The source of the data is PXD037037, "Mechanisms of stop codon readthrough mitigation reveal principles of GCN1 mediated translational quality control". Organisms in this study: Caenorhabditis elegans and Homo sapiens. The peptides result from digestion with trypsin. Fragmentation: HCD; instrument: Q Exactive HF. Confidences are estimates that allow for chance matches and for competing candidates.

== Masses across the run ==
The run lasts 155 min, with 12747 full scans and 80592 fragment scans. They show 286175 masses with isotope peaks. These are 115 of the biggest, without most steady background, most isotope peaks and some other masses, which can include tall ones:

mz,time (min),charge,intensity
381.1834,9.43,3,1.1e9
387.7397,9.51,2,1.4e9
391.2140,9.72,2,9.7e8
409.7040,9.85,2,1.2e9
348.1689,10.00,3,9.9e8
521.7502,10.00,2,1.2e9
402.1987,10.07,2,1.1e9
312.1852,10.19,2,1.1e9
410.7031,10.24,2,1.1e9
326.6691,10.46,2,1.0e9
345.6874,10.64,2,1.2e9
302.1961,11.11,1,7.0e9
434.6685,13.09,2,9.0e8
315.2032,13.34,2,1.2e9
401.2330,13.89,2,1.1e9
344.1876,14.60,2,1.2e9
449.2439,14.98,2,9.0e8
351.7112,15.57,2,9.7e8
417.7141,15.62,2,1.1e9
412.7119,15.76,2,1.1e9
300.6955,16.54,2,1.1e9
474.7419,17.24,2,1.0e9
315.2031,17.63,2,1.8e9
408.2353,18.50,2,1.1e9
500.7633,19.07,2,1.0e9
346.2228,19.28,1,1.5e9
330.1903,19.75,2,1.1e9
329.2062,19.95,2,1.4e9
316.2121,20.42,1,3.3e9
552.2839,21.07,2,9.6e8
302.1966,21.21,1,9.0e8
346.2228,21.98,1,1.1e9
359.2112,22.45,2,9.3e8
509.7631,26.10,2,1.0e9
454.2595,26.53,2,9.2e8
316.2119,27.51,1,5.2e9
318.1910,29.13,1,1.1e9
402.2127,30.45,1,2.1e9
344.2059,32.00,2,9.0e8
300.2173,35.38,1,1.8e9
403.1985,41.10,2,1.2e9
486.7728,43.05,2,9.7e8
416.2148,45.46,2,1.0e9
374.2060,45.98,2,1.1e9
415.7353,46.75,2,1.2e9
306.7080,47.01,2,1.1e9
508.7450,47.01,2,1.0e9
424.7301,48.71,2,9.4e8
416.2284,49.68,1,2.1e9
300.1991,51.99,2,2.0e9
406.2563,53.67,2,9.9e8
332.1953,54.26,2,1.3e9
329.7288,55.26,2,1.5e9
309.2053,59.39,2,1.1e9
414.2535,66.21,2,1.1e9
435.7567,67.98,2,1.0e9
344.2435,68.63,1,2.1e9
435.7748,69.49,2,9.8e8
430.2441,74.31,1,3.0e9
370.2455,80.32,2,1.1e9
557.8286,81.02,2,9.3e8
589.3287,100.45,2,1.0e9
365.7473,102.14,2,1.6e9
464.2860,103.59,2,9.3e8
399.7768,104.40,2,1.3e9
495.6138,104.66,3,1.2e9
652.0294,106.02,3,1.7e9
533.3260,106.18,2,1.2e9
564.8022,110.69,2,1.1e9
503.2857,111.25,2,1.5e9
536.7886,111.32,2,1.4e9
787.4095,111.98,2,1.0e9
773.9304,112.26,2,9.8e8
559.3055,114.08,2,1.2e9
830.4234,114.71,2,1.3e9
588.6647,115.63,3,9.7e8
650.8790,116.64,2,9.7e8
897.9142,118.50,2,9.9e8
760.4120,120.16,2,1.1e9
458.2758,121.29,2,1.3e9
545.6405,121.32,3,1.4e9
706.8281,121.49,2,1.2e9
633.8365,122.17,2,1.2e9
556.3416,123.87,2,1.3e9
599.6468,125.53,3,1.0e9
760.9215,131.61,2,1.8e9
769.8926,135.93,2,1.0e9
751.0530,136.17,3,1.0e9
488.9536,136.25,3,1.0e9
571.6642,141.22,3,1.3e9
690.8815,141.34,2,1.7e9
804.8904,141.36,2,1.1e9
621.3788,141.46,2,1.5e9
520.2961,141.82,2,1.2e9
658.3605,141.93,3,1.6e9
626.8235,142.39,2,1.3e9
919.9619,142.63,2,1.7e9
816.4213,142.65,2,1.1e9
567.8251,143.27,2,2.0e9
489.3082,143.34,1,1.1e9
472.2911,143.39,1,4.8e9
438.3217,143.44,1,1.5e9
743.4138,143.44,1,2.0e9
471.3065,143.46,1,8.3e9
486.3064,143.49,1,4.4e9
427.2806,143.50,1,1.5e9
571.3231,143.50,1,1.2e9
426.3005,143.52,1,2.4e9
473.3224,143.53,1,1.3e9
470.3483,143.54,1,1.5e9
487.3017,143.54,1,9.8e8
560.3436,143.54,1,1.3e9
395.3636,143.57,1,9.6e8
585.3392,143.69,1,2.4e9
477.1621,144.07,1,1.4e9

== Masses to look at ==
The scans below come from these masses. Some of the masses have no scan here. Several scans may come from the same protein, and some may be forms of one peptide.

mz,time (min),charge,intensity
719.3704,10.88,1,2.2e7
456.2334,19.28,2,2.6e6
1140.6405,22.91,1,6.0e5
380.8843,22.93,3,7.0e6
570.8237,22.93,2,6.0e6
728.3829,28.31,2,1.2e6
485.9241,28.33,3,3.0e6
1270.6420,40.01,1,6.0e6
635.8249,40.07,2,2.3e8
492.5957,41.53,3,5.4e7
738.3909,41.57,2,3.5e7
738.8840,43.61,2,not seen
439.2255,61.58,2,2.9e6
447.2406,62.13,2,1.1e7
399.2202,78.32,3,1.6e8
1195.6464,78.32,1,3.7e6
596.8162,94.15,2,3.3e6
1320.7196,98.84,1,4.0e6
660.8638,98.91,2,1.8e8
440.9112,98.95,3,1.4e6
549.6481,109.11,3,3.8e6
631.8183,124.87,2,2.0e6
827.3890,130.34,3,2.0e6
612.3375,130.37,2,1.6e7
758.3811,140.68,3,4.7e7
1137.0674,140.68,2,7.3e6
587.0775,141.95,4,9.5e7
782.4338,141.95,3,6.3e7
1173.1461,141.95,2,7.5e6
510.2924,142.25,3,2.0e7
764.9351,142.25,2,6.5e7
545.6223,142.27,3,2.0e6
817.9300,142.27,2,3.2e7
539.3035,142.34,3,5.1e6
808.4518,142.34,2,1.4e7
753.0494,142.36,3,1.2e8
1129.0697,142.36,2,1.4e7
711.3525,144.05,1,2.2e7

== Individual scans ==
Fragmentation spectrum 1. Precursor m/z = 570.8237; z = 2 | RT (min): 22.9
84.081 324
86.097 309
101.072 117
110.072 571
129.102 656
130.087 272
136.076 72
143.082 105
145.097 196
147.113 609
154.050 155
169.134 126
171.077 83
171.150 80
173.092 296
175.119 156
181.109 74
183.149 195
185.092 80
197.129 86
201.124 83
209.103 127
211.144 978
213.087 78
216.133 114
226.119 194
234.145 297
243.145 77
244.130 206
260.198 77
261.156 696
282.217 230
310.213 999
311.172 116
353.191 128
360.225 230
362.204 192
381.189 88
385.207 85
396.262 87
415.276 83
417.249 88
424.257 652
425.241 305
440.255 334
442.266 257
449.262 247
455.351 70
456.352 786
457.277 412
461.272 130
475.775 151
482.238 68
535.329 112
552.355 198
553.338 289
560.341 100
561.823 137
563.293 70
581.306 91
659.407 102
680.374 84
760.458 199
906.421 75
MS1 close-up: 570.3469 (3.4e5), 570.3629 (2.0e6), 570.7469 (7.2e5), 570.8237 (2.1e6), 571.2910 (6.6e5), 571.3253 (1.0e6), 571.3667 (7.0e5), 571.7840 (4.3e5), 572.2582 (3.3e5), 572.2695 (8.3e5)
Top candidate: TAAHTVVVGASK
Assignment confidence: 99%
Alternative assignments: nothing close
Identified fragments: 84.08: imm(K-NH3), 110.07: imm(H), 129.10: y1-H2O, 130.09: y1-NH3, 145.10: a2, 147.11: y1, 173.09: b2, 216.13: a3, 226.12: b3-H2O, 234.15: y2, 244.13: b3, 353.19: a4, 362.20: y4, 381.19: b4, 440.26: y9-H2O²⁺, 449.26: y9²⁺, 461.27: y5, 475.78: y10-H2O²⁺, 482.24: b5, 560.34: y6, 561.82: p-H2O²⁺, 563.29: b6-H2O, 581.31: b6, 659.41: y7, 680.37: b7, 760.46: y8

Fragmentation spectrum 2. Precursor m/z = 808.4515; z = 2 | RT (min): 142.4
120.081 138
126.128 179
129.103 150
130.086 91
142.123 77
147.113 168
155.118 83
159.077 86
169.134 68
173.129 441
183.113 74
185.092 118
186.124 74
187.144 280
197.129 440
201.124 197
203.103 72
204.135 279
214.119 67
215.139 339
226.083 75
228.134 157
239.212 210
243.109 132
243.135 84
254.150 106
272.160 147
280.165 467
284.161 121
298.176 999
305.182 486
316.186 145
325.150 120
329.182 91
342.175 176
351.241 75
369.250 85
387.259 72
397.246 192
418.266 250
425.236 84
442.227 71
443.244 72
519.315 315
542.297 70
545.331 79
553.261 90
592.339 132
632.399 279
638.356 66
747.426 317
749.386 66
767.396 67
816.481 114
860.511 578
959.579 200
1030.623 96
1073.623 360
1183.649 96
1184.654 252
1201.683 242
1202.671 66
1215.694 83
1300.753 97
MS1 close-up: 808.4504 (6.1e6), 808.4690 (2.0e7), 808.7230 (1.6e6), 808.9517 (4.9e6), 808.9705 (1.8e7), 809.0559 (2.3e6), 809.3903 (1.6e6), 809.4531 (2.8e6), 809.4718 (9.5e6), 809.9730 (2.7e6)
Top candidate: SALEGQTLASLLEGVK
Assignment confidence: 85%
Alternative assignments: nothing close
Identified fragments: 129.10: y1-H2O, 130.09: y1-NH3, 147.11: y1, 159.08: b2, 254.15: b3-H2O, 272.16: b3, 545.33: y5, 816.48: y8, 1030.62: y10, 1184.65: b12, 1215.69: y12

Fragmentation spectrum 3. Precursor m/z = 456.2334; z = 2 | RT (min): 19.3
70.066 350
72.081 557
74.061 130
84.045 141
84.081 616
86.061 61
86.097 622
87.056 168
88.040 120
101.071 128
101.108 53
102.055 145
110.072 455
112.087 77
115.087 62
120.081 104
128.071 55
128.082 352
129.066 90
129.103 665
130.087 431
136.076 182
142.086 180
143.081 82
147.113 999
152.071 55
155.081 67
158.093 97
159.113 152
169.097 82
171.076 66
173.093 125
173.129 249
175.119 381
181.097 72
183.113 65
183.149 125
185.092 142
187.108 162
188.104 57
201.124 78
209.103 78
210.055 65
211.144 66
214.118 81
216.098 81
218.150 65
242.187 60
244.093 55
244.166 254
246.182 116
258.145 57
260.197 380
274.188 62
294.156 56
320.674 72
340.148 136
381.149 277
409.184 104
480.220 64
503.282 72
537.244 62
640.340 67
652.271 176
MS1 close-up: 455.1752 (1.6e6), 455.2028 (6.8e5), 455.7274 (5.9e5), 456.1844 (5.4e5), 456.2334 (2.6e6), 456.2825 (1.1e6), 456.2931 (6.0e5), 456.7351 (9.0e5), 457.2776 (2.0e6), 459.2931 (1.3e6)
Top candidate: DGVHAGDIK
Assignment confidence: 99%
Alternative assignments: nothing close
Identified fragments: 72.08: imm(V), 84.08: imm(K-NH3), 86.10: imm(L/I), 88.04: a1, 101.11: imm(K), 110.07: imm(H), 129.10: y1-H2O, 130.09: y1-NH3, 147.11: y1, 242.19: y2-H2O, 244.09: int. AGD, 260.20: y2, 294.16: int. GVH, 320.67: y6²⁺, 381.15: int. HAGD, 409.18: b4, 480.22: b5, 503.28: y5, 537.24: b6, 640.34: y6, 652.27: b7

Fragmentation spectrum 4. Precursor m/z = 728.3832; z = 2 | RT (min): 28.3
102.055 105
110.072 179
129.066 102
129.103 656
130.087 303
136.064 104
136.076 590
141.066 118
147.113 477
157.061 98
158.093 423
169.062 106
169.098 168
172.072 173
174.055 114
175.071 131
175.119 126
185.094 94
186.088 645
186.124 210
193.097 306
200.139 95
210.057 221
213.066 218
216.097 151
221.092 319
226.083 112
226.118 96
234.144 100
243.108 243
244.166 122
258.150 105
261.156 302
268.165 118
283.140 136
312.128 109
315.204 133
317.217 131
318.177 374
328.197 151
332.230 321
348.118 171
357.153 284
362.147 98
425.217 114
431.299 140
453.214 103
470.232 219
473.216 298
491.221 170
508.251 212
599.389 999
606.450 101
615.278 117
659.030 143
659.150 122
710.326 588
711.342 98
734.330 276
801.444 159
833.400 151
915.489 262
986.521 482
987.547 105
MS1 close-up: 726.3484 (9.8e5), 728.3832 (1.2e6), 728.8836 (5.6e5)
Top candidate: NAGNLANSDPAVK(+57.02)K
Assignment confidence: 90%
Alternative assignments: nothing close
Identified fragments: 129.10: y1-H2O, 130.09: y1-NH3, 147.11: y1, 158.09: a2, 169.06: b2-NH3, 186.09: b2, 226.08: b3-NH3, 243.11: b3, 268.17: int. PAV, 315.20: y2-NH3, 332.23: y2, 357.15: b4, 431.30: y3, 453.21: b5-NH3, 470.23: b5, 599.39: y5, 801.44: y7, 915.49: y8, 986.52: y9

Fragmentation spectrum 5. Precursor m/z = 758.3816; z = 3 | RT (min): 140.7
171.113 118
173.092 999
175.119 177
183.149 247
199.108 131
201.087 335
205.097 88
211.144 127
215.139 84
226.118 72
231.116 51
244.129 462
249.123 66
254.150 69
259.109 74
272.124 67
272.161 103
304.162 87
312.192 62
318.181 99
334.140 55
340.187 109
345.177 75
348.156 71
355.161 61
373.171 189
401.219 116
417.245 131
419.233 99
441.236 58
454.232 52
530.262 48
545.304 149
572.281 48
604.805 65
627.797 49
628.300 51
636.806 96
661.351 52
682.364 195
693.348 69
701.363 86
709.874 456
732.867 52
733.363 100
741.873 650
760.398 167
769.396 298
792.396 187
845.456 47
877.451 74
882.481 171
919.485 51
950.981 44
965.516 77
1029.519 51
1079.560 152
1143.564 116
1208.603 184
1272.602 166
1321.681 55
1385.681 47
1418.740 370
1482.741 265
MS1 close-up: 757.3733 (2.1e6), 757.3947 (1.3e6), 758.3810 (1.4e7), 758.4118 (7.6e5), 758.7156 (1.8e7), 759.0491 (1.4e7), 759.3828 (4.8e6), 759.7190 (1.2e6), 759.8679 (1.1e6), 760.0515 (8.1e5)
Top candidate: TAAEFGLTPIENM(+15.99)LSHQLER
Assignment confidence: 99%
Alternative assignments: nothing close
Identified fragments: 171.11: int. GL, 173.09: b2, 175.12: y1, 183.15: int. PI-CO, 199.11: int. TP, 201.09: int. AE, 205.10: int. FG, 211.14: int. PI, 215.14: int. LT, 226.12: b3-H2O, 244.13: b3, 254.15: int. GLT-H2O, 272.12: int. AAE, 272.16: int. GLT, 304.16: y2, 312.19: int. LTP, 318.18: int. FGL, 334.14: int. EFG, 340.19: int. PIE, 345.18: a4, 348.16: int. AEF, 355.16: b4-H2O, 373.17: b4, 417.25: y3, 419.23: int. FGLT, 441.24: int. TPIE, 454.23: int. PIEN, 545.30: y4, 572.28: y9²⁺, 604.81: y10-CH4SO²⁺, 627.80: y10-H2O²⁺, 628.30: y10-H2O²⁺ M+1, 636.81: y10²⁺, 661.35: y11-CH4SO²⁺, 682.36: y5, 693.35: y11²⁺, 709.87: y12-CH4SO²⁺, 732.87: y12-H2O²⁺, 733.36: y12-NH3²⁺, 741.87: y12²⁺, 760.40: y13-CH4SO²⁺, 769.40: y6, 792.40: y13²⁺, 845.46: y15-CH4SO²⁺, 877.45: y15²⁺, 882.48: y7, 950.98: y16²⁺, 965.52: y8-CH4SO, 1029.52: y8, 1079.56: y9-CH4SO, 1143.56: y9, 1208.60: y10-CH4SO, 1272.60: y10, 1321.68: y11-CH4SO, 1385.68: y11, 1418.74: y12-CH4SO, 1482.74: y12

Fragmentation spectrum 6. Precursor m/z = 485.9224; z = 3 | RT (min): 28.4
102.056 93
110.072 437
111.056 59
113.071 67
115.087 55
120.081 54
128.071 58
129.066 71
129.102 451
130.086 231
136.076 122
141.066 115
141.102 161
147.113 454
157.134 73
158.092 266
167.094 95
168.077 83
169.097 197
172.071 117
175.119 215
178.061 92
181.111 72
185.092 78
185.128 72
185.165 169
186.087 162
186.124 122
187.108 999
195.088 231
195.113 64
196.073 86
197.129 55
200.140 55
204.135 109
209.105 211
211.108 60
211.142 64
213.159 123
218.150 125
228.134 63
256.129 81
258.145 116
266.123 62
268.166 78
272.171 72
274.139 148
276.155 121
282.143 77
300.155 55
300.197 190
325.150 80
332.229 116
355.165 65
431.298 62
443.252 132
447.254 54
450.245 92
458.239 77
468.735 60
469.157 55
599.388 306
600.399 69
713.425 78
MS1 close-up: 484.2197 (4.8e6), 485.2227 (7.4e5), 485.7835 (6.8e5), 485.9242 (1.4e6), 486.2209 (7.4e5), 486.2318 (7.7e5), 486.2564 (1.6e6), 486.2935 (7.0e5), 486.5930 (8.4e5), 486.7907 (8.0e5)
Top candidate: NAGNLANSDPAVK(+57.02)K
Assignment confidence: 40%
Alternative assignments: nothing close
Identified fragments: 129.10: y1-H2O, 130.09: y1-NH3, 147.11: y1, 158.09: a2, 168.08: b2-H2O, 186.09: b2, 268.17: int. PAV, 300.20: y5²⁺, 332.23: y2, 431.30: y3, 599.39: y5

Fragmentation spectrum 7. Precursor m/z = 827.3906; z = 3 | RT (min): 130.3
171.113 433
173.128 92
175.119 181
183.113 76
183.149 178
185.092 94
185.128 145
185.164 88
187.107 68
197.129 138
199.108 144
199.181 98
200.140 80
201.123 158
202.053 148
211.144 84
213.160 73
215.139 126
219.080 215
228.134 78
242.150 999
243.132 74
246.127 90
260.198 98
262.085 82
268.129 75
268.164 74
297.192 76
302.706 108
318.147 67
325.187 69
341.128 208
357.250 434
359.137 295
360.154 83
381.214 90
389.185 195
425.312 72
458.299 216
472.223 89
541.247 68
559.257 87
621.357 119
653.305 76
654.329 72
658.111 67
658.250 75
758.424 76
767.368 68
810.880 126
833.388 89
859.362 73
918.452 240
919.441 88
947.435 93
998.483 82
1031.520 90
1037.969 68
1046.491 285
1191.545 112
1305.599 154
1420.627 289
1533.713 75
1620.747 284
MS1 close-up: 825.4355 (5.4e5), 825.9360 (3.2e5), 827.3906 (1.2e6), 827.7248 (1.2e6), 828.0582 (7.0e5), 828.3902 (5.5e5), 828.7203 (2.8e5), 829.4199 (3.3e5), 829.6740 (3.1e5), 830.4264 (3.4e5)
Top candidate: GIAM(+15.99)PTC(+57.02)ISIDNC(+57.02)IC(+57.02)HYTPLK
Assignment confidence: 99%
Alternative assignments: nothing close
Identified fragments: 171.11: b2, 173.13: int. IS-CO, 183.11: int. IS-H2O, 183.15: int. PL-CO, 185.13: int. IA, 199.11: int. PT, 201.12: int. IS, 211.14: int. PL, 219.08: int. AM(+15.99), 242.15: b3, 260.20: y2, 262.09: int. TC(+57.02), 325.19: b4-CH4SO, 341.13: int. PTC(+57.02)-H2O, 357.25: y3, 359.14: int. PTC(+57.02), 389.19: b4, 458.30: y4, 472.22: int. PTC(+57.02)I, 559.26: int. PTC(+57.02)IS, 621.36: y5, 653.31: y10²⁺, 758.42: y6, 767.37: y12²⁺, 810.88: y13²⁺, 918.45: y7, 919.44: a9, 947.44: b9, 1031.52: y8, 1037.97: y17-NH3²⁺, 1046.49: y17²⁺, 1191.55: y9, 1305.60: y10, 1420.63: y11, 1533.71: y12, 1620.75: y13

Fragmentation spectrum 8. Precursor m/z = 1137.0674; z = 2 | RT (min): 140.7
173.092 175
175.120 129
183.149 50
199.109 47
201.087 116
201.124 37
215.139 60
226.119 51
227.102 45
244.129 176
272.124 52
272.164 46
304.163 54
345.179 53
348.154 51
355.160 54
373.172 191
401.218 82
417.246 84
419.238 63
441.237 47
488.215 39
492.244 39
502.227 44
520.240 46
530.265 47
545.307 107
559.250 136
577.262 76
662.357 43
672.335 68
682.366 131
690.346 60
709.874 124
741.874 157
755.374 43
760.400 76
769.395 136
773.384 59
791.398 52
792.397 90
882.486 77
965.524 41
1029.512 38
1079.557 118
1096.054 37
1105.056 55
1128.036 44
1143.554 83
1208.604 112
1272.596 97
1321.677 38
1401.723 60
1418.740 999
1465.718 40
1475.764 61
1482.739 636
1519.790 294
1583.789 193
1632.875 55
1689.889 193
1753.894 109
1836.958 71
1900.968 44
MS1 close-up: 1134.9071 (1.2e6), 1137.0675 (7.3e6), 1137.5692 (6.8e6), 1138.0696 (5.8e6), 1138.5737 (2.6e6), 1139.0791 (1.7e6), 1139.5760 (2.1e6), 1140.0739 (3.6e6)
Same neutral mass as scan 5, at another charge and at about the same time. The peaks in common include scan 5's y6, y7, y8, y9, y10, y12, y12²⁺ and y13²⁺.
Top candidate: TAAEFGLTPIENM(+15.99)LSHQLER
Assignment confidence: 99%
Alternative assignments: nothing close
Identified fragments: 173.09: b2, 175.12: y1, 199.11: int. TP, 201.09: int. AE, 201.12: int. LS, 215.14: int. LT, 226.12: b3-H2O, 244.13: b3, 272.12: int. AAE, 304.16: y2, 345.18: a4, 348.15: int. AEF, 355.16: b4-H2O, 373.17: b4, 417.25: y3, 441.24: int. TPIE, 492.24: a5, 502.23: b5-H2O, 520.24: b5, 545.31: y4, 559.25: b6-H2O, 577.26: b6, 662.36: a7, 672.34: b7-H2O, 682.37: y5, 690.35: b7, 709.87: y12-CH4SO²⁺, 741.87: y12²⁺, 760.40: y13-CH4SO²⁺, 769.40: y6, 773.38: b8-H2O, 791.40: b8, 792.40: y13²⁺, 882.49: y7, 965.52: y8-CH4SO, 1029.51: y8, 1079.56: y9-CH4SO, 1143.55: y9, 1208.60: y10-CH4SO, 1272.60: y10, 1418.74: y12-CH4SO, 1465.72: y12-NH3, 1482.74: y12, 1519.79: y13-CH4SO, 1583.79: y13, 1632.88: y14-CH4SO, 1689.89: y15-CH4SO, 1753.89: y15, 1836.96: y16-CH4SO, 1900.97: y16

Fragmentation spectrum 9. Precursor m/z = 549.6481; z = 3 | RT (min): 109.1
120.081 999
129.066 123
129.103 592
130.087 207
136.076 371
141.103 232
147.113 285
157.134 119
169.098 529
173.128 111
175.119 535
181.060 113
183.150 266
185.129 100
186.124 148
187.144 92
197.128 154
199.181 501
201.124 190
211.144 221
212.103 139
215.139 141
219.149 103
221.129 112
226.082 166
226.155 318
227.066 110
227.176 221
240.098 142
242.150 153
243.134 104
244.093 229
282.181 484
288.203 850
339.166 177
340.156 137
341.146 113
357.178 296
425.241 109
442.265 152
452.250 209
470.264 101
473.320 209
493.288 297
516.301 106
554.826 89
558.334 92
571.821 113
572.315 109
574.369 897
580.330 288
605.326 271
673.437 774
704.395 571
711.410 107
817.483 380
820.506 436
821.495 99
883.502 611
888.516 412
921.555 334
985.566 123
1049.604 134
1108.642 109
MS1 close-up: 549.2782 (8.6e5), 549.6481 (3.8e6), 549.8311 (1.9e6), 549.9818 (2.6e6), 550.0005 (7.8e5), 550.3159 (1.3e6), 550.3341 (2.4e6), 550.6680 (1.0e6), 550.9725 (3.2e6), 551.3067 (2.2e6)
Top candidate: QDLIQQTFVTK(+57.02)IR
Assignment confidence: 90%
Alternative assignments: nothing close
Identified fragments: 120.08: imm(F), 173.13: int. VT-CO, 175.12: y1, 199.18: int. LI-CO, 201.12: int. VT, 226.08: b2-H2O, 227.07: b2-NH3, 227.18: int. LI, 242.15: int. IQ, 244.09: b2, 288.20: y2, 339.17: b3-H2O, 357.18: b3, 442.27: a4, 452.25: b4-H2O, 470.26: b4, 473.32: y3, 516.30: y8-H2O²⁺, 574.37: y4, 580.33: y9-H2O²⁺, 673.44: y5, 820.51: y6, 921.56: y7, 1049.60: y8

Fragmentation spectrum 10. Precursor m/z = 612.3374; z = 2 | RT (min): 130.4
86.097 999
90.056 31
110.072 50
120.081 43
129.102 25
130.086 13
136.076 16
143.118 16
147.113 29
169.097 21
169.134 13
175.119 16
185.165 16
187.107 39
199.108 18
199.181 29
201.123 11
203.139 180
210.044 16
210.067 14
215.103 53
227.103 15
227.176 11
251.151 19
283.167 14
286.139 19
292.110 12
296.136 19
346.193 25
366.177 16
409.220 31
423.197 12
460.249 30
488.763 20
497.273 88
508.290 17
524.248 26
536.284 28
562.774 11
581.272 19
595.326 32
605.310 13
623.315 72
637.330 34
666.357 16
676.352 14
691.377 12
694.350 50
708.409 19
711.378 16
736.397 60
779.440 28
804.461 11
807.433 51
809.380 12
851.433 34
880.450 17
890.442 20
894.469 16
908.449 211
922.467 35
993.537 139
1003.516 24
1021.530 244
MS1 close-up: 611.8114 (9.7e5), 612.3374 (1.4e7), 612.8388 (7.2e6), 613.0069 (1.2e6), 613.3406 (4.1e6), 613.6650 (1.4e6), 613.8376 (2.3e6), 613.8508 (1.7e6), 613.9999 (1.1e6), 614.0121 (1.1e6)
Top candidate: VDLGTHIDGLIA
Assignment confidence: 99%
Alternative assignments: nothing close
Identified fragments: 86.10: imm(L/I), 90.06: y1, 110.07: imm(H), 187.11: a2, 199.18: int. LI-CO, 203.14: y2, 215.10: b2, 227.18: int. LI, 251.15: int. HI, 286.14: int. DLG, 296.14: int. GTH, 366.18: int. HID, 409.22: int. LGTH, 423.20: int. HIDG, 605.31: b6-H2O, 623.32: b6, 708.41: a7, 736.40: b7, 851.43: b8, 880.45: a9, 890.44: b9-H2O, 908.45: b9, 993.54: a10, 1003.52: b10-H2O, 1021.53: b10

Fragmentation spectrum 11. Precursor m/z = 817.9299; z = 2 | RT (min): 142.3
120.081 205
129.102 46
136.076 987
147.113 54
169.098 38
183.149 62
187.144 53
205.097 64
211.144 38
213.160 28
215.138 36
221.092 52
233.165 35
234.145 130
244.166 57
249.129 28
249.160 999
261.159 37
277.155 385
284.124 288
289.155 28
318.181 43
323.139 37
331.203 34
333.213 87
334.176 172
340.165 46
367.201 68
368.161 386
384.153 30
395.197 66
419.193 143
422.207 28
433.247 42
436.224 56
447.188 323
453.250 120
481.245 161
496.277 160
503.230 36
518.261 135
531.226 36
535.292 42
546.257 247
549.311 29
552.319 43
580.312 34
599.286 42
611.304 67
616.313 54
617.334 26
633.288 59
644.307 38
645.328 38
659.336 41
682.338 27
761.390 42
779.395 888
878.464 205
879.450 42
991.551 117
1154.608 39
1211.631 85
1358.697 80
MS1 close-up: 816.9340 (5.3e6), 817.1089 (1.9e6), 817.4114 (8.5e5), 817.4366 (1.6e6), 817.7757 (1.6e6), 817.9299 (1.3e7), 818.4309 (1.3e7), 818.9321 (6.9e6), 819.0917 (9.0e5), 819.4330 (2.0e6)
Top candidate: YIFGYLVPADYVSK
Assignment confidence: 99%
Alternative assignments: nothing close
Identified fragments: 120.08: imm(F), 129.10: y1-H2O, 136.08: imm(Y), 147.11: y1, 169.10: int. PA, 205.10: int. FG, 213.16: int. LV, 221.09: int. GY, 233.17: int. IF-CO, 234.15: y2, 249.16: a2, 261.16: int. IF, 277.16: b2, 284.12: int. PAD, 318.18: int. IFG, 333.21: y3, 334.18: int. GYL, 368.16: int. FGY, 433.25: int. GYLV, 447.19: int. PADY, 453.25: a4, 481.25: b4, 496.28: y4, 546.26: int. PADYV, 611.30: y5, 616.31: a5, 633.29: int. PADYVS, 644.31: b5, 682.34: y6, 761.39: y7-H2O, 779.40: y7, 878.46: y8, 991.55: y9, 1154.61: y10, 1211.63: y11, 1358.70: y12

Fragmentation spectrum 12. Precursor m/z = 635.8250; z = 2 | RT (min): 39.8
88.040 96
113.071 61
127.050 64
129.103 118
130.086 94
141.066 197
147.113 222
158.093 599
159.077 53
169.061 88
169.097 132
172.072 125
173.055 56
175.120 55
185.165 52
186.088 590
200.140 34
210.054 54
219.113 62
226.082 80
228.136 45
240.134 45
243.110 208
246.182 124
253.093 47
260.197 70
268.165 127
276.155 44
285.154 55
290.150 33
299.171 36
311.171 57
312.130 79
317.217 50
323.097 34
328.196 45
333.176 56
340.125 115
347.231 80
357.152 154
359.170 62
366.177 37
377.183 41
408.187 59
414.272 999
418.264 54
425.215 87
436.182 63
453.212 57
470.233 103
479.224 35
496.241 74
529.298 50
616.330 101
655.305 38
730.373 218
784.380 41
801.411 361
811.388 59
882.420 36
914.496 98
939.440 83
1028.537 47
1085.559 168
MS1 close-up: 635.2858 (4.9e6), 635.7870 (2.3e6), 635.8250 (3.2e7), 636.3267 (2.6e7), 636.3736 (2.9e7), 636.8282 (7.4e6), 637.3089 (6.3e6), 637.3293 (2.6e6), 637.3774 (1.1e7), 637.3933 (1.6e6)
Compared with scan 4, the neutral mass is about 185.12 Da lighter. Recurring here: scan 4's b2, b3, b4, b5 and y1. Moved by the same mass: scan 4's y3 to 246.18 (y2 here), y5 to 414.27 (y4 here), y7 to 616.33 (y6 here), y8 to 730.37 (y7 here), y9 to 801.41 (y8 here).
Top candidate: NAGNLANSDPAVK
Assignment confidence: 99%
Alternative assignments: nothing close
Identified fragments: 88.04: imm(D), 129.10: y1-H2O, 130.09: y1-NH3, 147.11: y1, 158.09: a2, 169.06: b2-NH3, 169.10: int. PA, 172.07: int. GN, 186.09: b2, 200.14: int. NL-CO, 226.08: b3-NH3, 228.14: int. NL, 243.11: b3, 246.18: y2, 268.17: int. PAV, 285.15: int. GNL, 299.17: int. NLA, 317.22: y3, 340.13: b4-NH3, 357.15: b4, 414.27: y4, 453.21: b5-NH3, 470.23: b5, 529.30: y5, 616.33: y6, 730.37: y7, 784.38: y8-NH3, 801.41: y8, 914.50: y9, 1028.54: y10, 1085.56: y11

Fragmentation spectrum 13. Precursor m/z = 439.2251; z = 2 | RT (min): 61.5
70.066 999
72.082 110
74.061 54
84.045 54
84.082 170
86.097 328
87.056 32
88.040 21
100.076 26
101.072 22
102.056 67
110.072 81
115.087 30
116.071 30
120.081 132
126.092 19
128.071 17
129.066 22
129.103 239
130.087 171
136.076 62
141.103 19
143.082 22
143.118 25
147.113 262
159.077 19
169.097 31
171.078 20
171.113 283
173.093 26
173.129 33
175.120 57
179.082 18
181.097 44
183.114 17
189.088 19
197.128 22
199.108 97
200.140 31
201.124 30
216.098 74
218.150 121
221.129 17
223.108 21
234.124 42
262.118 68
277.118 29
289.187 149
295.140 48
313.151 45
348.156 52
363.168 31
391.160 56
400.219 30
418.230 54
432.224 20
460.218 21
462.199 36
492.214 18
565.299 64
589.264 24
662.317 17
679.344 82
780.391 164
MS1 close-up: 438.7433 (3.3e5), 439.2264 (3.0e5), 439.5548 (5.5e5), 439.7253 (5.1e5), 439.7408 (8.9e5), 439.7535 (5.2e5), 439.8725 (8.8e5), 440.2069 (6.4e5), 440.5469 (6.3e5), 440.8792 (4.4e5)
Top candidate: PTNFEAAK
Assignment confidence: 99%
Alternative assignments: nothing close
Identified fragments: 70.07: imm(P), 74.06: imm(T), 84.05: imm(E-H2O), 84.08: imm(K-NH3), 87.06: imm(N), 102.06: imm(E), 115.09: int. AA-CO, 120.08: imm(F), 129.10: y1-H2O, 130.09: y1-NH3, 143.08: int. AA, 147.11: y1, 171.11: a2, 181.10: b2-H2O, 199.11: b2, 200.14: y2-H2O, 201.12: y2-NH3, 216.10: int. TN, 218.15: y2, 234.12: int. NF-CO, 262.12: int. NF, 277.12: int. FE, 289.19: y3, 295.14: b3-H2O, 313.15: b3, 348.16: int. FEA, 363.17: int. TNF, 391.16: int. NFE, 400.22: y4-H2O, 418.23: y4, 432.22: a4, 460.22: b4, 462.20: int. NFEA, 565.30: y5, 589.26: b5, 662.32: y6-NH3, 679.34: y6, 780.39: y7

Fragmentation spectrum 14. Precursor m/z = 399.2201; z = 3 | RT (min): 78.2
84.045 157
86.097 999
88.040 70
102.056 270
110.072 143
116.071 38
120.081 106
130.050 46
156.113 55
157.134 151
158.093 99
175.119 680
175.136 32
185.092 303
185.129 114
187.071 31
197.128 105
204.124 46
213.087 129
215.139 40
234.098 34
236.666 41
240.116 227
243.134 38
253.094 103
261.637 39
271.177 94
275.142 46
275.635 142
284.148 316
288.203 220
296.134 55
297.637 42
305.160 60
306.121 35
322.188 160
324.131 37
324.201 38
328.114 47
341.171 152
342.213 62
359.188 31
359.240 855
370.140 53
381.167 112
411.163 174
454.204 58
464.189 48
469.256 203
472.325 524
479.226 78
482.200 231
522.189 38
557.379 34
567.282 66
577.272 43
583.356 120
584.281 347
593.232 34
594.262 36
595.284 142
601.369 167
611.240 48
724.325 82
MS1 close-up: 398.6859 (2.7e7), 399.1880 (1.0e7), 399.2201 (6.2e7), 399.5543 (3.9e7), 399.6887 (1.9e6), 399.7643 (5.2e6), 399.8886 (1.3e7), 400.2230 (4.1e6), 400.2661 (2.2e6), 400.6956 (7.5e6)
Top candidate: GTHDALEIAIR
Assignment confidence: 99%
Alternative assignments: nothing close
Identified fragments: 84.05: imm(E-H2O), 86.10: imm(L/I), 88.04: imm(D), 102.06: imm(E), 110.07: imm(H), 157.13: int. AL-CO, 158.09: y1-NH3, 175.12: y1, 185.13: int. AL, 187.07: int. DA, 215.14: int. LE-CO, 236.67: y4²⁺, 243.13: int. LE, 253.09: int. HD, 271.18: y2-NH3, 288.20: y2, 296.13: b3, 324.13: int. HDA, 342.21: y3-NH3, 359.24: y3, 411.16: b4, 454.20: a5, 464.19: b5-H2O, 472.33: y4, 482.20: b5, 577.27: b6-H2O, 583.36: y5-H2O, 595.28: b6, 601.37: y5, 724.33: b7

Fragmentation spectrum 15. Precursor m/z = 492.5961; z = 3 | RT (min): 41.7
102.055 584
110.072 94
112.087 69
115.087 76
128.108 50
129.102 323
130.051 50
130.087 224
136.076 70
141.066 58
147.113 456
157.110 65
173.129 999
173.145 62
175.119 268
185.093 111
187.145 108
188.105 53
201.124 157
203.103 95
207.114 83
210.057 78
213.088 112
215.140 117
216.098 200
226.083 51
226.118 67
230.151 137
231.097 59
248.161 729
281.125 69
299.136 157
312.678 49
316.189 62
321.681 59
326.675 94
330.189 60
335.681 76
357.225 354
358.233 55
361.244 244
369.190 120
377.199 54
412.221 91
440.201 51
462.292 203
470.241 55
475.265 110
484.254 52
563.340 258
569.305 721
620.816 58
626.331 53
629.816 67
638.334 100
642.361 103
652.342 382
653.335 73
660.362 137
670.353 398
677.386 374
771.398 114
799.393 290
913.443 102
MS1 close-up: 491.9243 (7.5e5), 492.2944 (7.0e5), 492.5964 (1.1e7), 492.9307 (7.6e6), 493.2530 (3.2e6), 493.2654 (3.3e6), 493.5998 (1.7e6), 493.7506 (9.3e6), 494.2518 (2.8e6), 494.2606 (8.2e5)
Top candidate: SLRPDTENTTITK
Assignment confidence: 99%
Alternative assignments: nothing close
Identified fragments: 102.06: imm(E), 112.09: imm(R-NH3), 129.10: y1-H2O, 130.09: y1-NH3, 147.11: y1, 173.13: a2, 185.09: int. PD-CO, 187.15: int. TI-CO, 188.11: int. NT-CO, 201.12: b2, 203.10: int. TT, 213.09: int. PD, 215.14: int. TI, 216.10: int. NT, 230.15: y2-H2O, 231.10: int. TE, 248.16: y2, 316.19: int. TTI, 326.68: b6-H2O²⁺, 330.19: y6-H2O²⁺, 335.68: b6²⁺, 357.23: b3, 361.24: y3, 369.19: int. RPD, 462.29: y4, 563.34: y5, 569.31: b5, 629.82: y11-NH3²⁺, 638.33: y11²⁺, 642.36: a6, 652.34: b6-H2O, 660.36: y6-NH3, 670.35: b6, 677.39: y6, 771.40: a7, 799.39: b7, 913.44: b8

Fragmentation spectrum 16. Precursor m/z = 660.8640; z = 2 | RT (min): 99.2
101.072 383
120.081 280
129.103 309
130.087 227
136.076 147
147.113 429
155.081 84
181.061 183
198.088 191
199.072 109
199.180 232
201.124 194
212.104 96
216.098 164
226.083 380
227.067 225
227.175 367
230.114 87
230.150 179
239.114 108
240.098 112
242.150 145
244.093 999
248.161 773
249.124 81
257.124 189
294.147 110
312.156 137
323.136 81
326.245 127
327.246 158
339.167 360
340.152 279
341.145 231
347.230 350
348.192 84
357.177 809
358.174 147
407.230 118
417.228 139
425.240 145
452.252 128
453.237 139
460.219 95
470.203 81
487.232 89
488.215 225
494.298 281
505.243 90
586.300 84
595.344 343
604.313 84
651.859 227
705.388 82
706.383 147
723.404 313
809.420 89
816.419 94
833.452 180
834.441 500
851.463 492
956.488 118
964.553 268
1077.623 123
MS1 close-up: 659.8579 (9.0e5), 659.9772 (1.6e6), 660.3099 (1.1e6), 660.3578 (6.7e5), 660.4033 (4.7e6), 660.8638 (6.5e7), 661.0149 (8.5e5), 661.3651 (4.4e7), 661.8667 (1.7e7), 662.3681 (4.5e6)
Compared with scan 9, this peptide measures about 326.21 Da lighter. Shared peaks include that scan's b2 and b3. Shifted by that mass: that scan's y3 to 147.11 (y1 here), y4 to 248.16 (y2 here), y5 to 347.23 (y3 here), y6 to 494.30 (y4 here), y7 to 595.34 (y5 here).
Top candidate: QDLIQQTFVTK
Assignment confidence: 99%
Alternative assignments: nothing close
Identified fragments: 101.07: a1, 120.08: imm(F), 129.10: y1-H2O, 130.09: y1-NH3, 147.11: y1, 199.18: int. LI-CO, 201.12: int. VT, 212.10: int. QT-H2O, 216.10: a2, 226.08: b2-H2O, 227.07: b2-NH3, 227.18: int. LI, 230.11: int. QT, 230.15: y2-H2O, 242.15: int. IQ, 244.09: b2, 248.16: y2, 249.12: int. TF, 257.12: int. QQ, 339.17: b3-H2O, 340.15: b3-NH3, 347.23: y3, 348.19: int. TFV, 357.18: b3, 358.17: int. QQT, 417.23: y7-H2O²⁺, 452.25: b4-H2O, 453.24: b4-NH3, 494.30: y4, 505.24: int. QQTF, 595.34: y5, 651.86: p-H2O²⁺, 705.39: y6-H2O, 706.38: y6-NH3, 723.40: y6, 809.42: b7-H2O, 833.45: y7-H2O, 834.44: y7-NH3, 851.46: y7, 956.49: b8-H2O, 964.55: y8, 1077.62: y9

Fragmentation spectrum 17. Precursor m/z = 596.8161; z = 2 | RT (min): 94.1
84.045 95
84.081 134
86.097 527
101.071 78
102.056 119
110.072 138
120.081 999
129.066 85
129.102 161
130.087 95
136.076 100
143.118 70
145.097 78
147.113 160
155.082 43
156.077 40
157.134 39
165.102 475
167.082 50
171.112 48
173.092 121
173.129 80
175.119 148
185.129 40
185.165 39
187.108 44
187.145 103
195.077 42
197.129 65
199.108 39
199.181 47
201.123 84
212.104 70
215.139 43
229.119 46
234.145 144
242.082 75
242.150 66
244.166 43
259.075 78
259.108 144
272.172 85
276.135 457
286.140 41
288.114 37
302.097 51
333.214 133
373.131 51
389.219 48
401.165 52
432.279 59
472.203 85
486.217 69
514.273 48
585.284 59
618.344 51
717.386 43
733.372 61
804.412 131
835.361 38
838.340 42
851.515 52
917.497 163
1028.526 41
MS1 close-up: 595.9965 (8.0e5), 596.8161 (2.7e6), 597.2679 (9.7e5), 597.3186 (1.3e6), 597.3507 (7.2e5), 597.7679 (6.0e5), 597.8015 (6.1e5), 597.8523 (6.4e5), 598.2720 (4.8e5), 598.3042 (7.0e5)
Top candidate: FQLAN(+0.98)ADVVSK
Assignment confidence: 99%
Alternative assignments: nothing close
Identified fragments: 84.05: imm(Q-NH3), 84.08: imm(K-NH3), 86.10: imm(L/I), 101.07: imm(Q), 120.08: imm(F), 129.10: y1-H2O, 130.09: y1-NH3, 147.11: y1, 157.13: int. LA-CO, 185.13: int. LA, 187.11: int. VS, 234.15: y2, 242.15: int. QL, 259.11: b2-NH3, 276.14: b2, 286.14: int. ADV, 302.10: int. N(+0.98)AD, 333.21: y3, 389.22: b3, 401.17: int. N(+0.98)ADV, 432.28: y4, 514.27: y10-H2O²⁺, 618.34: y6, 733.37: y7, 804.41: y8, 917.50: y9, 1028.53: y10-NH3

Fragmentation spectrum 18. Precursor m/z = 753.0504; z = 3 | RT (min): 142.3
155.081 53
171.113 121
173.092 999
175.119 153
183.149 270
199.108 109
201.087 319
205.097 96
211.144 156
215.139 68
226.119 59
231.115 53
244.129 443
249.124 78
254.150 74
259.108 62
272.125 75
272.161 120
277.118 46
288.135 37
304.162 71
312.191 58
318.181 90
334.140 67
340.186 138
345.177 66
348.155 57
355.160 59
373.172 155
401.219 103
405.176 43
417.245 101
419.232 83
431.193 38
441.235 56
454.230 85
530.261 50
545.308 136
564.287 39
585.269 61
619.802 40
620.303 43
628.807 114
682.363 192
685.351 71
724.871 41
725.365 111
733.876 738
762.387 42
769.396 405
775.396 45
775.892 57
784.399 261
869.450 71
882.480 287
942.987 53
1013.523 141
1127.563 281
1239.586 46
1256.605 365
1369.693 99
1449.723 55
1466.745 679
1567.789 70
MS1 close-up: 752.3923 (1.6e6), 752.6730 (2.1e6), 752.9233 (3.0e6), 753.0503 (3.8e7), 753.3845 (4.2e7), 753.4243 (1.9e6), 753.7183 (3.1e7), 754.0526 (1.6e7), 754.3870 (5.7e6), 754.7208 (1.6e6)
Compared with scan 8, the neutral mass is about 15.99 Da lighter. Shared peaks include scan 8's b4, y1, y2, y3, y4, y5, y6 and y7. Moved by the same mass, divided by the ion's charge: scan 8's y8 to 1013.52, y9 to 1127.56, y10 to 1256.61, y12 to 1466.75, y12²⁺ to 733.88.
Top candidate: TAAEFGLTPIENMLSHQLER
Assignment confidence: 99%
Alternative assignments: nothing close
Identified fragments: 155.08: b2-H2O, 171.11: int. GL, 173.09: b2, 175.12: y1, 183.15: int. PI-CO, 199.11: int. TP, 201.09: int. AE, 205.10: int. FG, 211.14: int. PI, 215.14: int. LT, 226.12: b3-H2O, 244.13: b3, 249.12: int. EF-CO, 254.15: int. GLT-H2O, 259.11: int. EF-H2O, 272.13: int. AAE, 272.16: int. GLT, 277.12: int. EF, 304.16: y2, 312.19: int. LTP, 318.18: int. FGL, 334.14: int. EFG, 340.19: int. PIE, 345.18: a4, 348.16: int. AEF, 355.16: b4-H2O, 373.17: b4, 405.18: int. AEFG, 417.25: y3, 419.23: int. FGLT, 441.24: int. TPIE, 454.23: int. PIEN, 545.31: y4, 564.29: y9²⁺, 585.27: int. PIENM, 619.80: y10-H2O²⁺, 620.30: y10-H2O²⁺ M+1, 628.81: y10²⁺, 682.36: y5, 685.35: y11²⁺, 724.87: y12-H2O²⁺, 725.37: y12-NH3²⁺, 733.88: y12²⁺, 769.40: y6, 775.40: y13-H2O²⁺, 775.89: y13-NH3²⁺, 784.40: y13²⁺, 869.45: y15²⁺, 882.48: y7, 942.99: y16²⁺, 1013.52: y8, 1127.56: y9, 1239.59: y10-NH3, 1256.61: y10, 1369.69: y11, 1449.72: y12-NH3, 1466.75: y12, 1567.79: y13

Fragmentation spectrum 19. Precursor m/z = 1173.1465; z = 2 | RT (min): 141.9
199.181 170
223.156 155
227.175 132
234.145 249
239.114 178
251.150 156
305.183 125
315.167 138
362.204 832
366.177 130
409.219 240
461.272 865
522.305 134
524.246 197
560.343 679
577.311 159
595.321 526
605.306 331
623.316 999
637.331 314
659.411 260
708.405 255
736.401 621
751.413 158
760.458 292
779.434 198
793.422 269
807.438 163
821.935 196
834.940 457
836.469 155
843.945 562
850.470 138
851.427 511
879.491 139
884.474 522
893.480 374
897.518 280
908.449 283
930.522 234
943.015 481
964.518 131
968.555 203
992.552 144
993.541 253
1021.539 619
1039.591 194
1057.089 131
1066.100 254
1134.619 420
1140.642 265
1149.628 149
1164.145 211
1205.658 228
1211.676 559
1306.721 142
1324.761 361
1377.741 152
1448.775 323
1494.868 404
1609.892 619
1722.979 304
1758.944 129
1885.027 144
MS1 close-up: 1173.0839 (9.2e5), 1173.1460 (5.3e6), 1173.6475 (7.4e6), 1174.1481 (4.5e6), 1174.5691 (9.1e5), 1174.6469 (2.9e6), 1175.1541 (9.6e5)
Relative to scan 10, this peptide measures about 1121.62 Da heavier. Recurring here: scan 10's b6, b7, b8, b9 and b10. Moved by the same mass: scan 10's y1 to 1211.68 (y13 here), y2 to 1324.76 (y14 here).
Top candidate: VDLGTHIDGLIATAAHTVVVGASK
Assignment confidence: 99%
Alternative assignments: nothing close
Identified fragments: 199.18: int. LI-CO, 223.16: int. HI-CO, 227.18: int. LI, 234.15: y2, 239.11: int. TH, 251.15: int. HI, 305.18: y3, 315.17: int. ATAA, 362.20: y4, 366.18: int. HID, 409.22: int. LGTH, 461.27: y5, 560.34: y6, 595.32: a6, 605.31: b6-H2O, 623.32: b6, 659.41: y7, 708.41: a7, 736.40: b7, 760.46: y8, 793.42: b16²⁺, 834.94: b17-H2O²⁺, 843.95: b17²⁺, 851.43: b8, 884.47: b18-H2O²⁺, 893.48: b18²⁺, 897.52: y9, 908.45: b9, 930.52: y19²⁺, 943.02: b19²⁺, 968.56: y10, 992.55: b20²⁺, 993.54: a10, 1021.54: b10, 1039.59: y11, 1057.09: y22-H2O²⁺, 1066.10: y22²⁺, 1134.62: b11, 1140.64: y12, 1164.15: p-H2O²⁺, 1205.66: b12, 1211.68: y13, 1324.76: y14, 1377.74: b14, 1448.78: b15, 1494.87: y16, 1609.89: y17, 1722.98: y18, 1885.03: b19

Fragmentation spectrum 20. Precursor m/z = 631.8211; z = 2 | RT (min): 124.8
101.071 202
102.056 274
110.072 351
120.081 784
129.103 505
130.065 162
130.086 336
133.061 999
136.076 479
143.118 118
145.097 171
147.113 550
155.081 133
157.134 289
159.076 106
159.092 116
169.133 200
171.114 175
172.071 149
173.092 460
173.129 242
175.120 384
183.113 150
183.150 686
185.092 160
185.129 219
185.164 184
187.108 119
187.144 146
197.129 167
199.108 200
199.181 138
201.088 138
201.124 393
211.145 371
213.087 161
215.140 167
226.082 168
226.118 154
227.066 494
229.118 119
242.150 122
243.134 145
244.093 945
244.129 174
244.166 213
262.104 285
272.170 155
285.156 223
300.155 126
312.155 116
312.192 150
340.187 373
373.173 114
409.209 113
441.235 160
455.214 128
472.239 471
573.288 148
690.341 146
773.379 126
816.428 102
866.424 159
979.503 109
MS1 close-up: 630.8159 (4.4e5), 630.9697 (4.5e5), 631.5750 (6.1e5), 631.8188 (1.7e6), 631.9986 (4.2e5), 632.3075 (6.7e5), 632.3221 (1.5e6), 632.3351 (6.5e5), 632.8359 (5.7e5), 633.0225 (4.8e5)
Against scan 18, the neutral mass is about 994.50 Da lighter. The peaks in common include that scan's b2, b3 and b4. Shifted by that mass: scan 18's y9 to 133.06 (y1 here), y10 to 262.10 (y2 here), y12 to 472.24 (y4 here), y13 to 573.29 (y5 here).
Top candidate: TAAEFGLTPIEN
Assignment confidence: 99%
Alternative assignments: nothing close
Identified fragments: 102.06: imm(E), 120.08: imm(F), 133.06: y1, 145.10: a2, 155.08: b2-H2O, 173.09: b2, 226.12: b3-H2O, 244.09: y2-H2O, 244.13: b3, 262.10: y2, 312.19: int. LTP, 340.19: int. PIE, 373.17: b4, 441.24: int. TPIE, 455.21: y4-NH3, 472.24: y4, 573.29: y5, 690.34: b7, 773.38: b8-H2O

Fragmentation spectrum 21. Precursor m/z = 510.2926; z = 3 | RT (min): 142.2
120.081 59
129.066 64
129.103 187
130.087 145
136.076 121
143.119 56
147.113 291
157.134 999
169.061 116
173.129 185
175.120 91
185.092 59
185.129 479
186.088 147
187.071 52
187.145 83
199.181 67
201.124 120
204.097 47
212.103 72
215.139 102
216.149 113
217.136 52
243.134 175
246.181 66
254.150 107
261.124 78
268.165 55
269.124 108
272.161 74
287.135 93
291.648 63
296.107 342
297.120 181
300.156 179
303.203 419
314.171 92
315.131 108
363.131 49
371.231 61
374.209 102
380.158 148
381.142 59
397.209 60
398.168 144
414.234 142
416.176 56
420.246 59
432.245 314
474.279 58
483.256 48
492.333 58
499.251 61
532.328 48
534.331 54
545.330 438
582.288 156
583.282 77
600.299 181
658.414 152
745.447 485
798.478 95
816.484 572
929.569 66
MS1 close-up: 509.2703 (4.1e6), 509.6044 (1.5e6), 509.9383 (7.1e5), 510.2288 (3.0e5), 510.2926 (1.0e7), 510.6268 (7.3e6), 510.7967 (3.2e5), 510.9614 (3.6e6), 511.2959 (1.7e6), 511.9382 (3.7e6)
Compared with scan 2, this peptide measures about 87.03 Da lighter. Recurring here: scan 2's y1, y5 and y8. Shifted by that mass: scan 2's b3 to 185.13 (b2 here).
Top candidate: ALEGQTLASLLEGVK
Assignment confidence: 99%
Alternative assignments: nothing close
Identified fragments: 129.10: y1-H2O, 130.09: y1-NH3, 147.11: y1, 157.13: a2, 169.06: int. EG-H2O, 173.13: int. SL-CO, 185.13: b2, 186.09: int. GQ, 187.07: int. EG, 187.15: int. TL-CO, 201.12: int. SL, 215.14: int. TL, 243.13: int. LE, 246.18: y2, 254.15: int. LAS-H2O, 269.12: int. GQT-H2O, 272.16: int. LAS, 287.14: int. GQT, 297.12: int. EGQ-H2O, 300.16: int. LEG, 303.20: y3, 314.17: b3, 315.13: int. EGQ, 414.23: y4-H2O, 416.18: int. EGQT, 432.25: y4, 499.25: b5, 545.33: y5, 582.29: b6-H2O, 600.30: b6, 658.41: y6, 745.45: y7, 798.48: y8-H2O, 816.48: y8, 929.57: y9

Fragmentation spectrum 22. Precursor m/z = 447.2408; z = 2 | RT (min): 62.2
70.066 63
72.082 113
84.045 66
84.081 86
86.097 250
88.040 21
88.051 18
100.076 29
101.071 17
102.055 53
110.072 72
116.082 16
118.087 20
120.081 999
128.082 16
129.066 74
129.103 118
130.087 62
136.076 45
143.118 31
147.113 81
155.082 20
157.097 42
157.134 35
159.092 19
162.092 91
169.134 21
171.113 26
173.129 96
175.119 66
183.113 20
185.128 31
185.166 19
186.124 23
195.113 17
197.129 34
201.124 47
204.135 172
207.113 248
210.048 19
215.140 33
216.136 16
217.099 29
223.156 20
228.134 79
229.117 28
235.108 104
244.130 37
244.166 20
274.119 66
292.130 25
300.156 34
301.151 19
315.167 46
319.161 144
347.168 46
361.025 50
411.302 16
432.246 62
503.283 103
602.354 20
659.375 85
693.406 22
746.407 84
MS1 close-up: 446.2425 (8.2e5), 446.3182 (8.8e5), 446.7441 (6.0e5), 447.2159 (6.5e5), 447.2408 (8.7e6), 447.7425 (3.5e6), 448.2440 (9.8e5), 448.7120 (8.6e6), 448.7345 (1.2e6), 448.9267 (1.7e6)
Top candidate: FSGVALDGK
Assignment confidence: 99%
Alternative assignments: nothing close
Identified fragments: 72.08: imm(V), 84.08: imm(K-NH3), 86.10: imm(L/I), 88.04: imm(D), 120.08: imm(F), 129.10: y1-H2O, 130.09: y1-NH3, 143.12: int. VA-CO, 147.11: y1, 157.10: int. GV, 157.13: int. AL-CO, 171.11: int. VA, 185.13: int. AL, 186.12: y2-H2O, 201.12: int. LD-CO, 204.14: y2, 207.11: a2, 217.10: b2-H2O, 228.13: int. GVA, 229.12: int. LD, 235.11: b2, 244.13: int. SGV, 274.12: b3-H2O, 292.13: b3, 300.16: int. ALD, 301.15: y3-H2O, 315.17: int. SGVA, 319.16: y3, 432.25: y4, 503.28: y5, 602.35: y6, 659.38: y7, 746.41: y8

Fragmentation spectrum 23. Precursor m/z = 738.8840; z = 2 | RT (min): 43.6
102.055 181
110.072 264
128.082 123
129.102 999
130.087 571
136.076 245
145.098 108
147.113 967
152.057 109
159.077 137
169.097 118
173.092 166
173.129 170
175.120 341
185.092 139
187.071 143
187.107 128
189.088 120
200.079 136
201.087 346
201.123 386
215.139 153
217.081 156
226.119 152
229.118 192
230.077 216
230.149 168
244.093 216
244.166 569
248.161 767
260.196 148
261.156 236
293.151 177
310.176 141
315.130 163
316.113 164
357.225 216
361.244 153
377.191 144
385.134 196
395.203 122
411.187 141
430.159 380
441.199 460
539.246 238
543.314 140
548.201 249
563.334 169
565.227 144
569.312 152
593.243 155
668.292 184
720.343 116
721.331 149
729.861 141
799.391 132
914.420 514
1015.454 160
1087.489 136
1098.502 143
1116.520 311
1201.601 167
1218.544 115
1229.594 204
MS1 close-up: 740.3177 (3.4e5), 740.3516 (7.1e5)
Compared with scan 15, this peptide measures about 0.99 Da heavier. Shared peaks include that scan's b2, b3, b5, b7, y1, y2, y3 and y5. Shifted by that mass: scan 15's b8 to 914.42.
Top candidate: SLRPDTEN(+0.98)TTITK
Assignment confidence: 99%
Alternative assignments: nothing close
Identified fragments: 102.06: imm(E), 129.10: y1-H2O, 130.09: y1-NH3, 147.11: y1, 173.13: a2, 201.12: b2, 230.15: y2-H2O, 248.16: y2, 357.23: b3, 361.24: y3, 395.20: y7-H2O²⁺, 563.33: y5, 569.31: b5, 799.39: b7, 914.42: b8, 1015.45: b9, 1098.50: b10-H2O, 1116.52: b10, 1201.60: a11, 1229.59: b11

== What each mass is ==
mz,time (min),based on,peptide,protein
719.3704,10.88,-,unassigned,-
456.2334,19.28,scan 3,DGVHAGDIK,aly-3
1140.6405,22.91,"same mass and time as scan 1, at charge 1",TAAHTVVVGASK,Peptidase M24 domain-containing protein (Q9N5B3)
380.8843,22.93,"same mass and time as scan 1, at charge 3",TAAHTVVVGASK,Peptidase M24 domain-containing protein (Q9N5B3)
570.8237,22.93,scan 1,TAAHTVVVGASK,Peptidase M24 domain-containing protein (Q9N5B3)
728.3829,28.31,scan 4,NAGNLANSDPAVK(+57.02)K,atp-4
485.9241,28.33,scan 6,NAGNLANSDPAVK(+57.02)K (only a guess),"atp-4, if the peptide is right"
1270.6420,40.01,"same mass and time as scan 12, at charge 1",NAGNLANSDPAVK,atp-4
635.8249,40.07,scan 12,NAGNLANSDPAVK,atp-4
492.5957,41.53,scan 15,SLRPDTENTTITK,Peptidase M24 domain-containing protein (Q9N5B3)
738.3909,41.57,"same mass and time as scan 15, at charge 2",SLRPDTENTTITK,Peptidase M24 domain-containing protein (Q9N5B3)
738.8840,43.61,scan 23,SLRPDTEN(+0.98)TTITK,Peptidase M24 domain-containing protein (Q9N5B3)
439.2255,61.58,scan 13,PTNFEAAK,atp-4
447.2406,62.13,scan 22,FSGVALDGK,aly-3
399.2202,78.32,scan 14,GTHDALEIAIR,Peptidase M24 domain-containing protein (Q9N5B3)
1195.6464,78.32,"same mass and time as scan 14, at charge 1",GTHDALEIAIR,Peptidase M24 domain-containing protein (Q9N5B3)
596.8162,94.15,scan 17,FQLAN(+0.98)ADVVSK,atp-4
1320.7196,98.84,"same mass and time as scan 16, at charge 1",QDLIQQTFVTK,atp-4
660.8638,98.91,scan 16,QDLIQQTFVTK,atp-4
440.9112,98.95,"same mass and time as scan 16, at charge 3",QDLIQQTFVTK,atp-4
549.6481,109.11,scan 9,QDLIQQTFVTK(+57.02)IR,atp-4
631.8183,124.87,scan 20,TAAEFGLTPIEN,Peptidase M24 domain-containing protein (Q9N5B3)
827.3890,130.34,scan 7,GIAM(+15.99)PTC(+57.02)ISIDNC(+57.02)IC(+57.02)HYTPLK,Peptidase M24 domain-containing protein (Q9N5B3)
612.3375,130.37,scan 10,VDLGTHIDGLIA,Peptidase M24 domain-containing protein (Q9N5B3)
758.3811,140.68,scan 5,TAAEFGLTPIENM(+15.99)LSHQLER,Peptidase M24 domain-containing protein (Q9N5B3)
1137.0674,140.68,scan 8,TAAEFGLTPIENM(+15.99)LSHQLER,Peptidase M24 domain-containing protein (Q9N5B3)
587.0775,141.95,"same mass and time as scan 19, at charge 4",VDLGTHIDGLIATAAHTVVVGASK,Peptidase M24 domain-containing protein (Q9N5B3)
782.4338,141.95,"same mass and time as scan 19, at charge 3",VDLGTHIDGLIATAAHTVVVGASK,Peptidase M24 domain-containing protein (Q9N5B3)
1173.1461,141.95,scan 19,VDLGTHIDGLIATAAHTVVVGASK,Peptidase M24 domain-containing protein (Q9N5B3)
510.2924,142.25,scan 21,ALEGQTLASLLEGVK,atp-4
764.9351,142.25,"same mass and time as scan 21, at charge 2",ALEGQTLASLLEGVK,atp-4
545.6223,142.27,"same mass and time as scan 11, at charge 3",YIFGYLVPADYVSK,asg-2
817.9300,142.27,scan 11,YIFGYLVPADYVSK,asg-2
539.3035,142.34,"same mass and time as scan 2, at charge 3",SALEGQTLASLLEGVK,atp-4
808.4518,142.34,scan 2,SALEGQTLASLLEGVK,atp-4
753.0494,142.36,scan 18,TAAEFGLTPIENMLSHQLER,Peptidase M24 domain-containing protein (Q9N5B3)
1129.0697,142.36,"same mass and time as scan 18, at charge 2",TAAEFGLTPIENMLSHQLER,Peptidase M24 domain-containing protein (Q9N5B3)
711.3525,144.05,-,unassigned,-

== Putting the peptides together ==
- Scans 1, 5, 7, 8, 10, 14, 15, 18, 19, 20 and 23: 8 peptides of Peptidase M24 domain-containing protein (CELE_W08E12.7, Q9N5B3). These scans cover residues 84-104, 119-142, 156-179 and 184-203 of its 391 residues.
- Scans 2, 4, 9, 12, 13, 16, 17 and 21: 8 peptides of ATP synthase-coupling factor 6, mitochondrial (atp-4, O16517). These scans cover residues 19-31, 36-49, 62-72, 74-81 and 88-103 of its 129 residues. Scan 6 may belong here too.
- Scans 3 and 22: 2 peptides of Chromatin target of PRMT1 protein C-terminal domain-containing protein (aly-3, Q21559). These scans cover residues 132-140 and 190-198 of its 240 residues.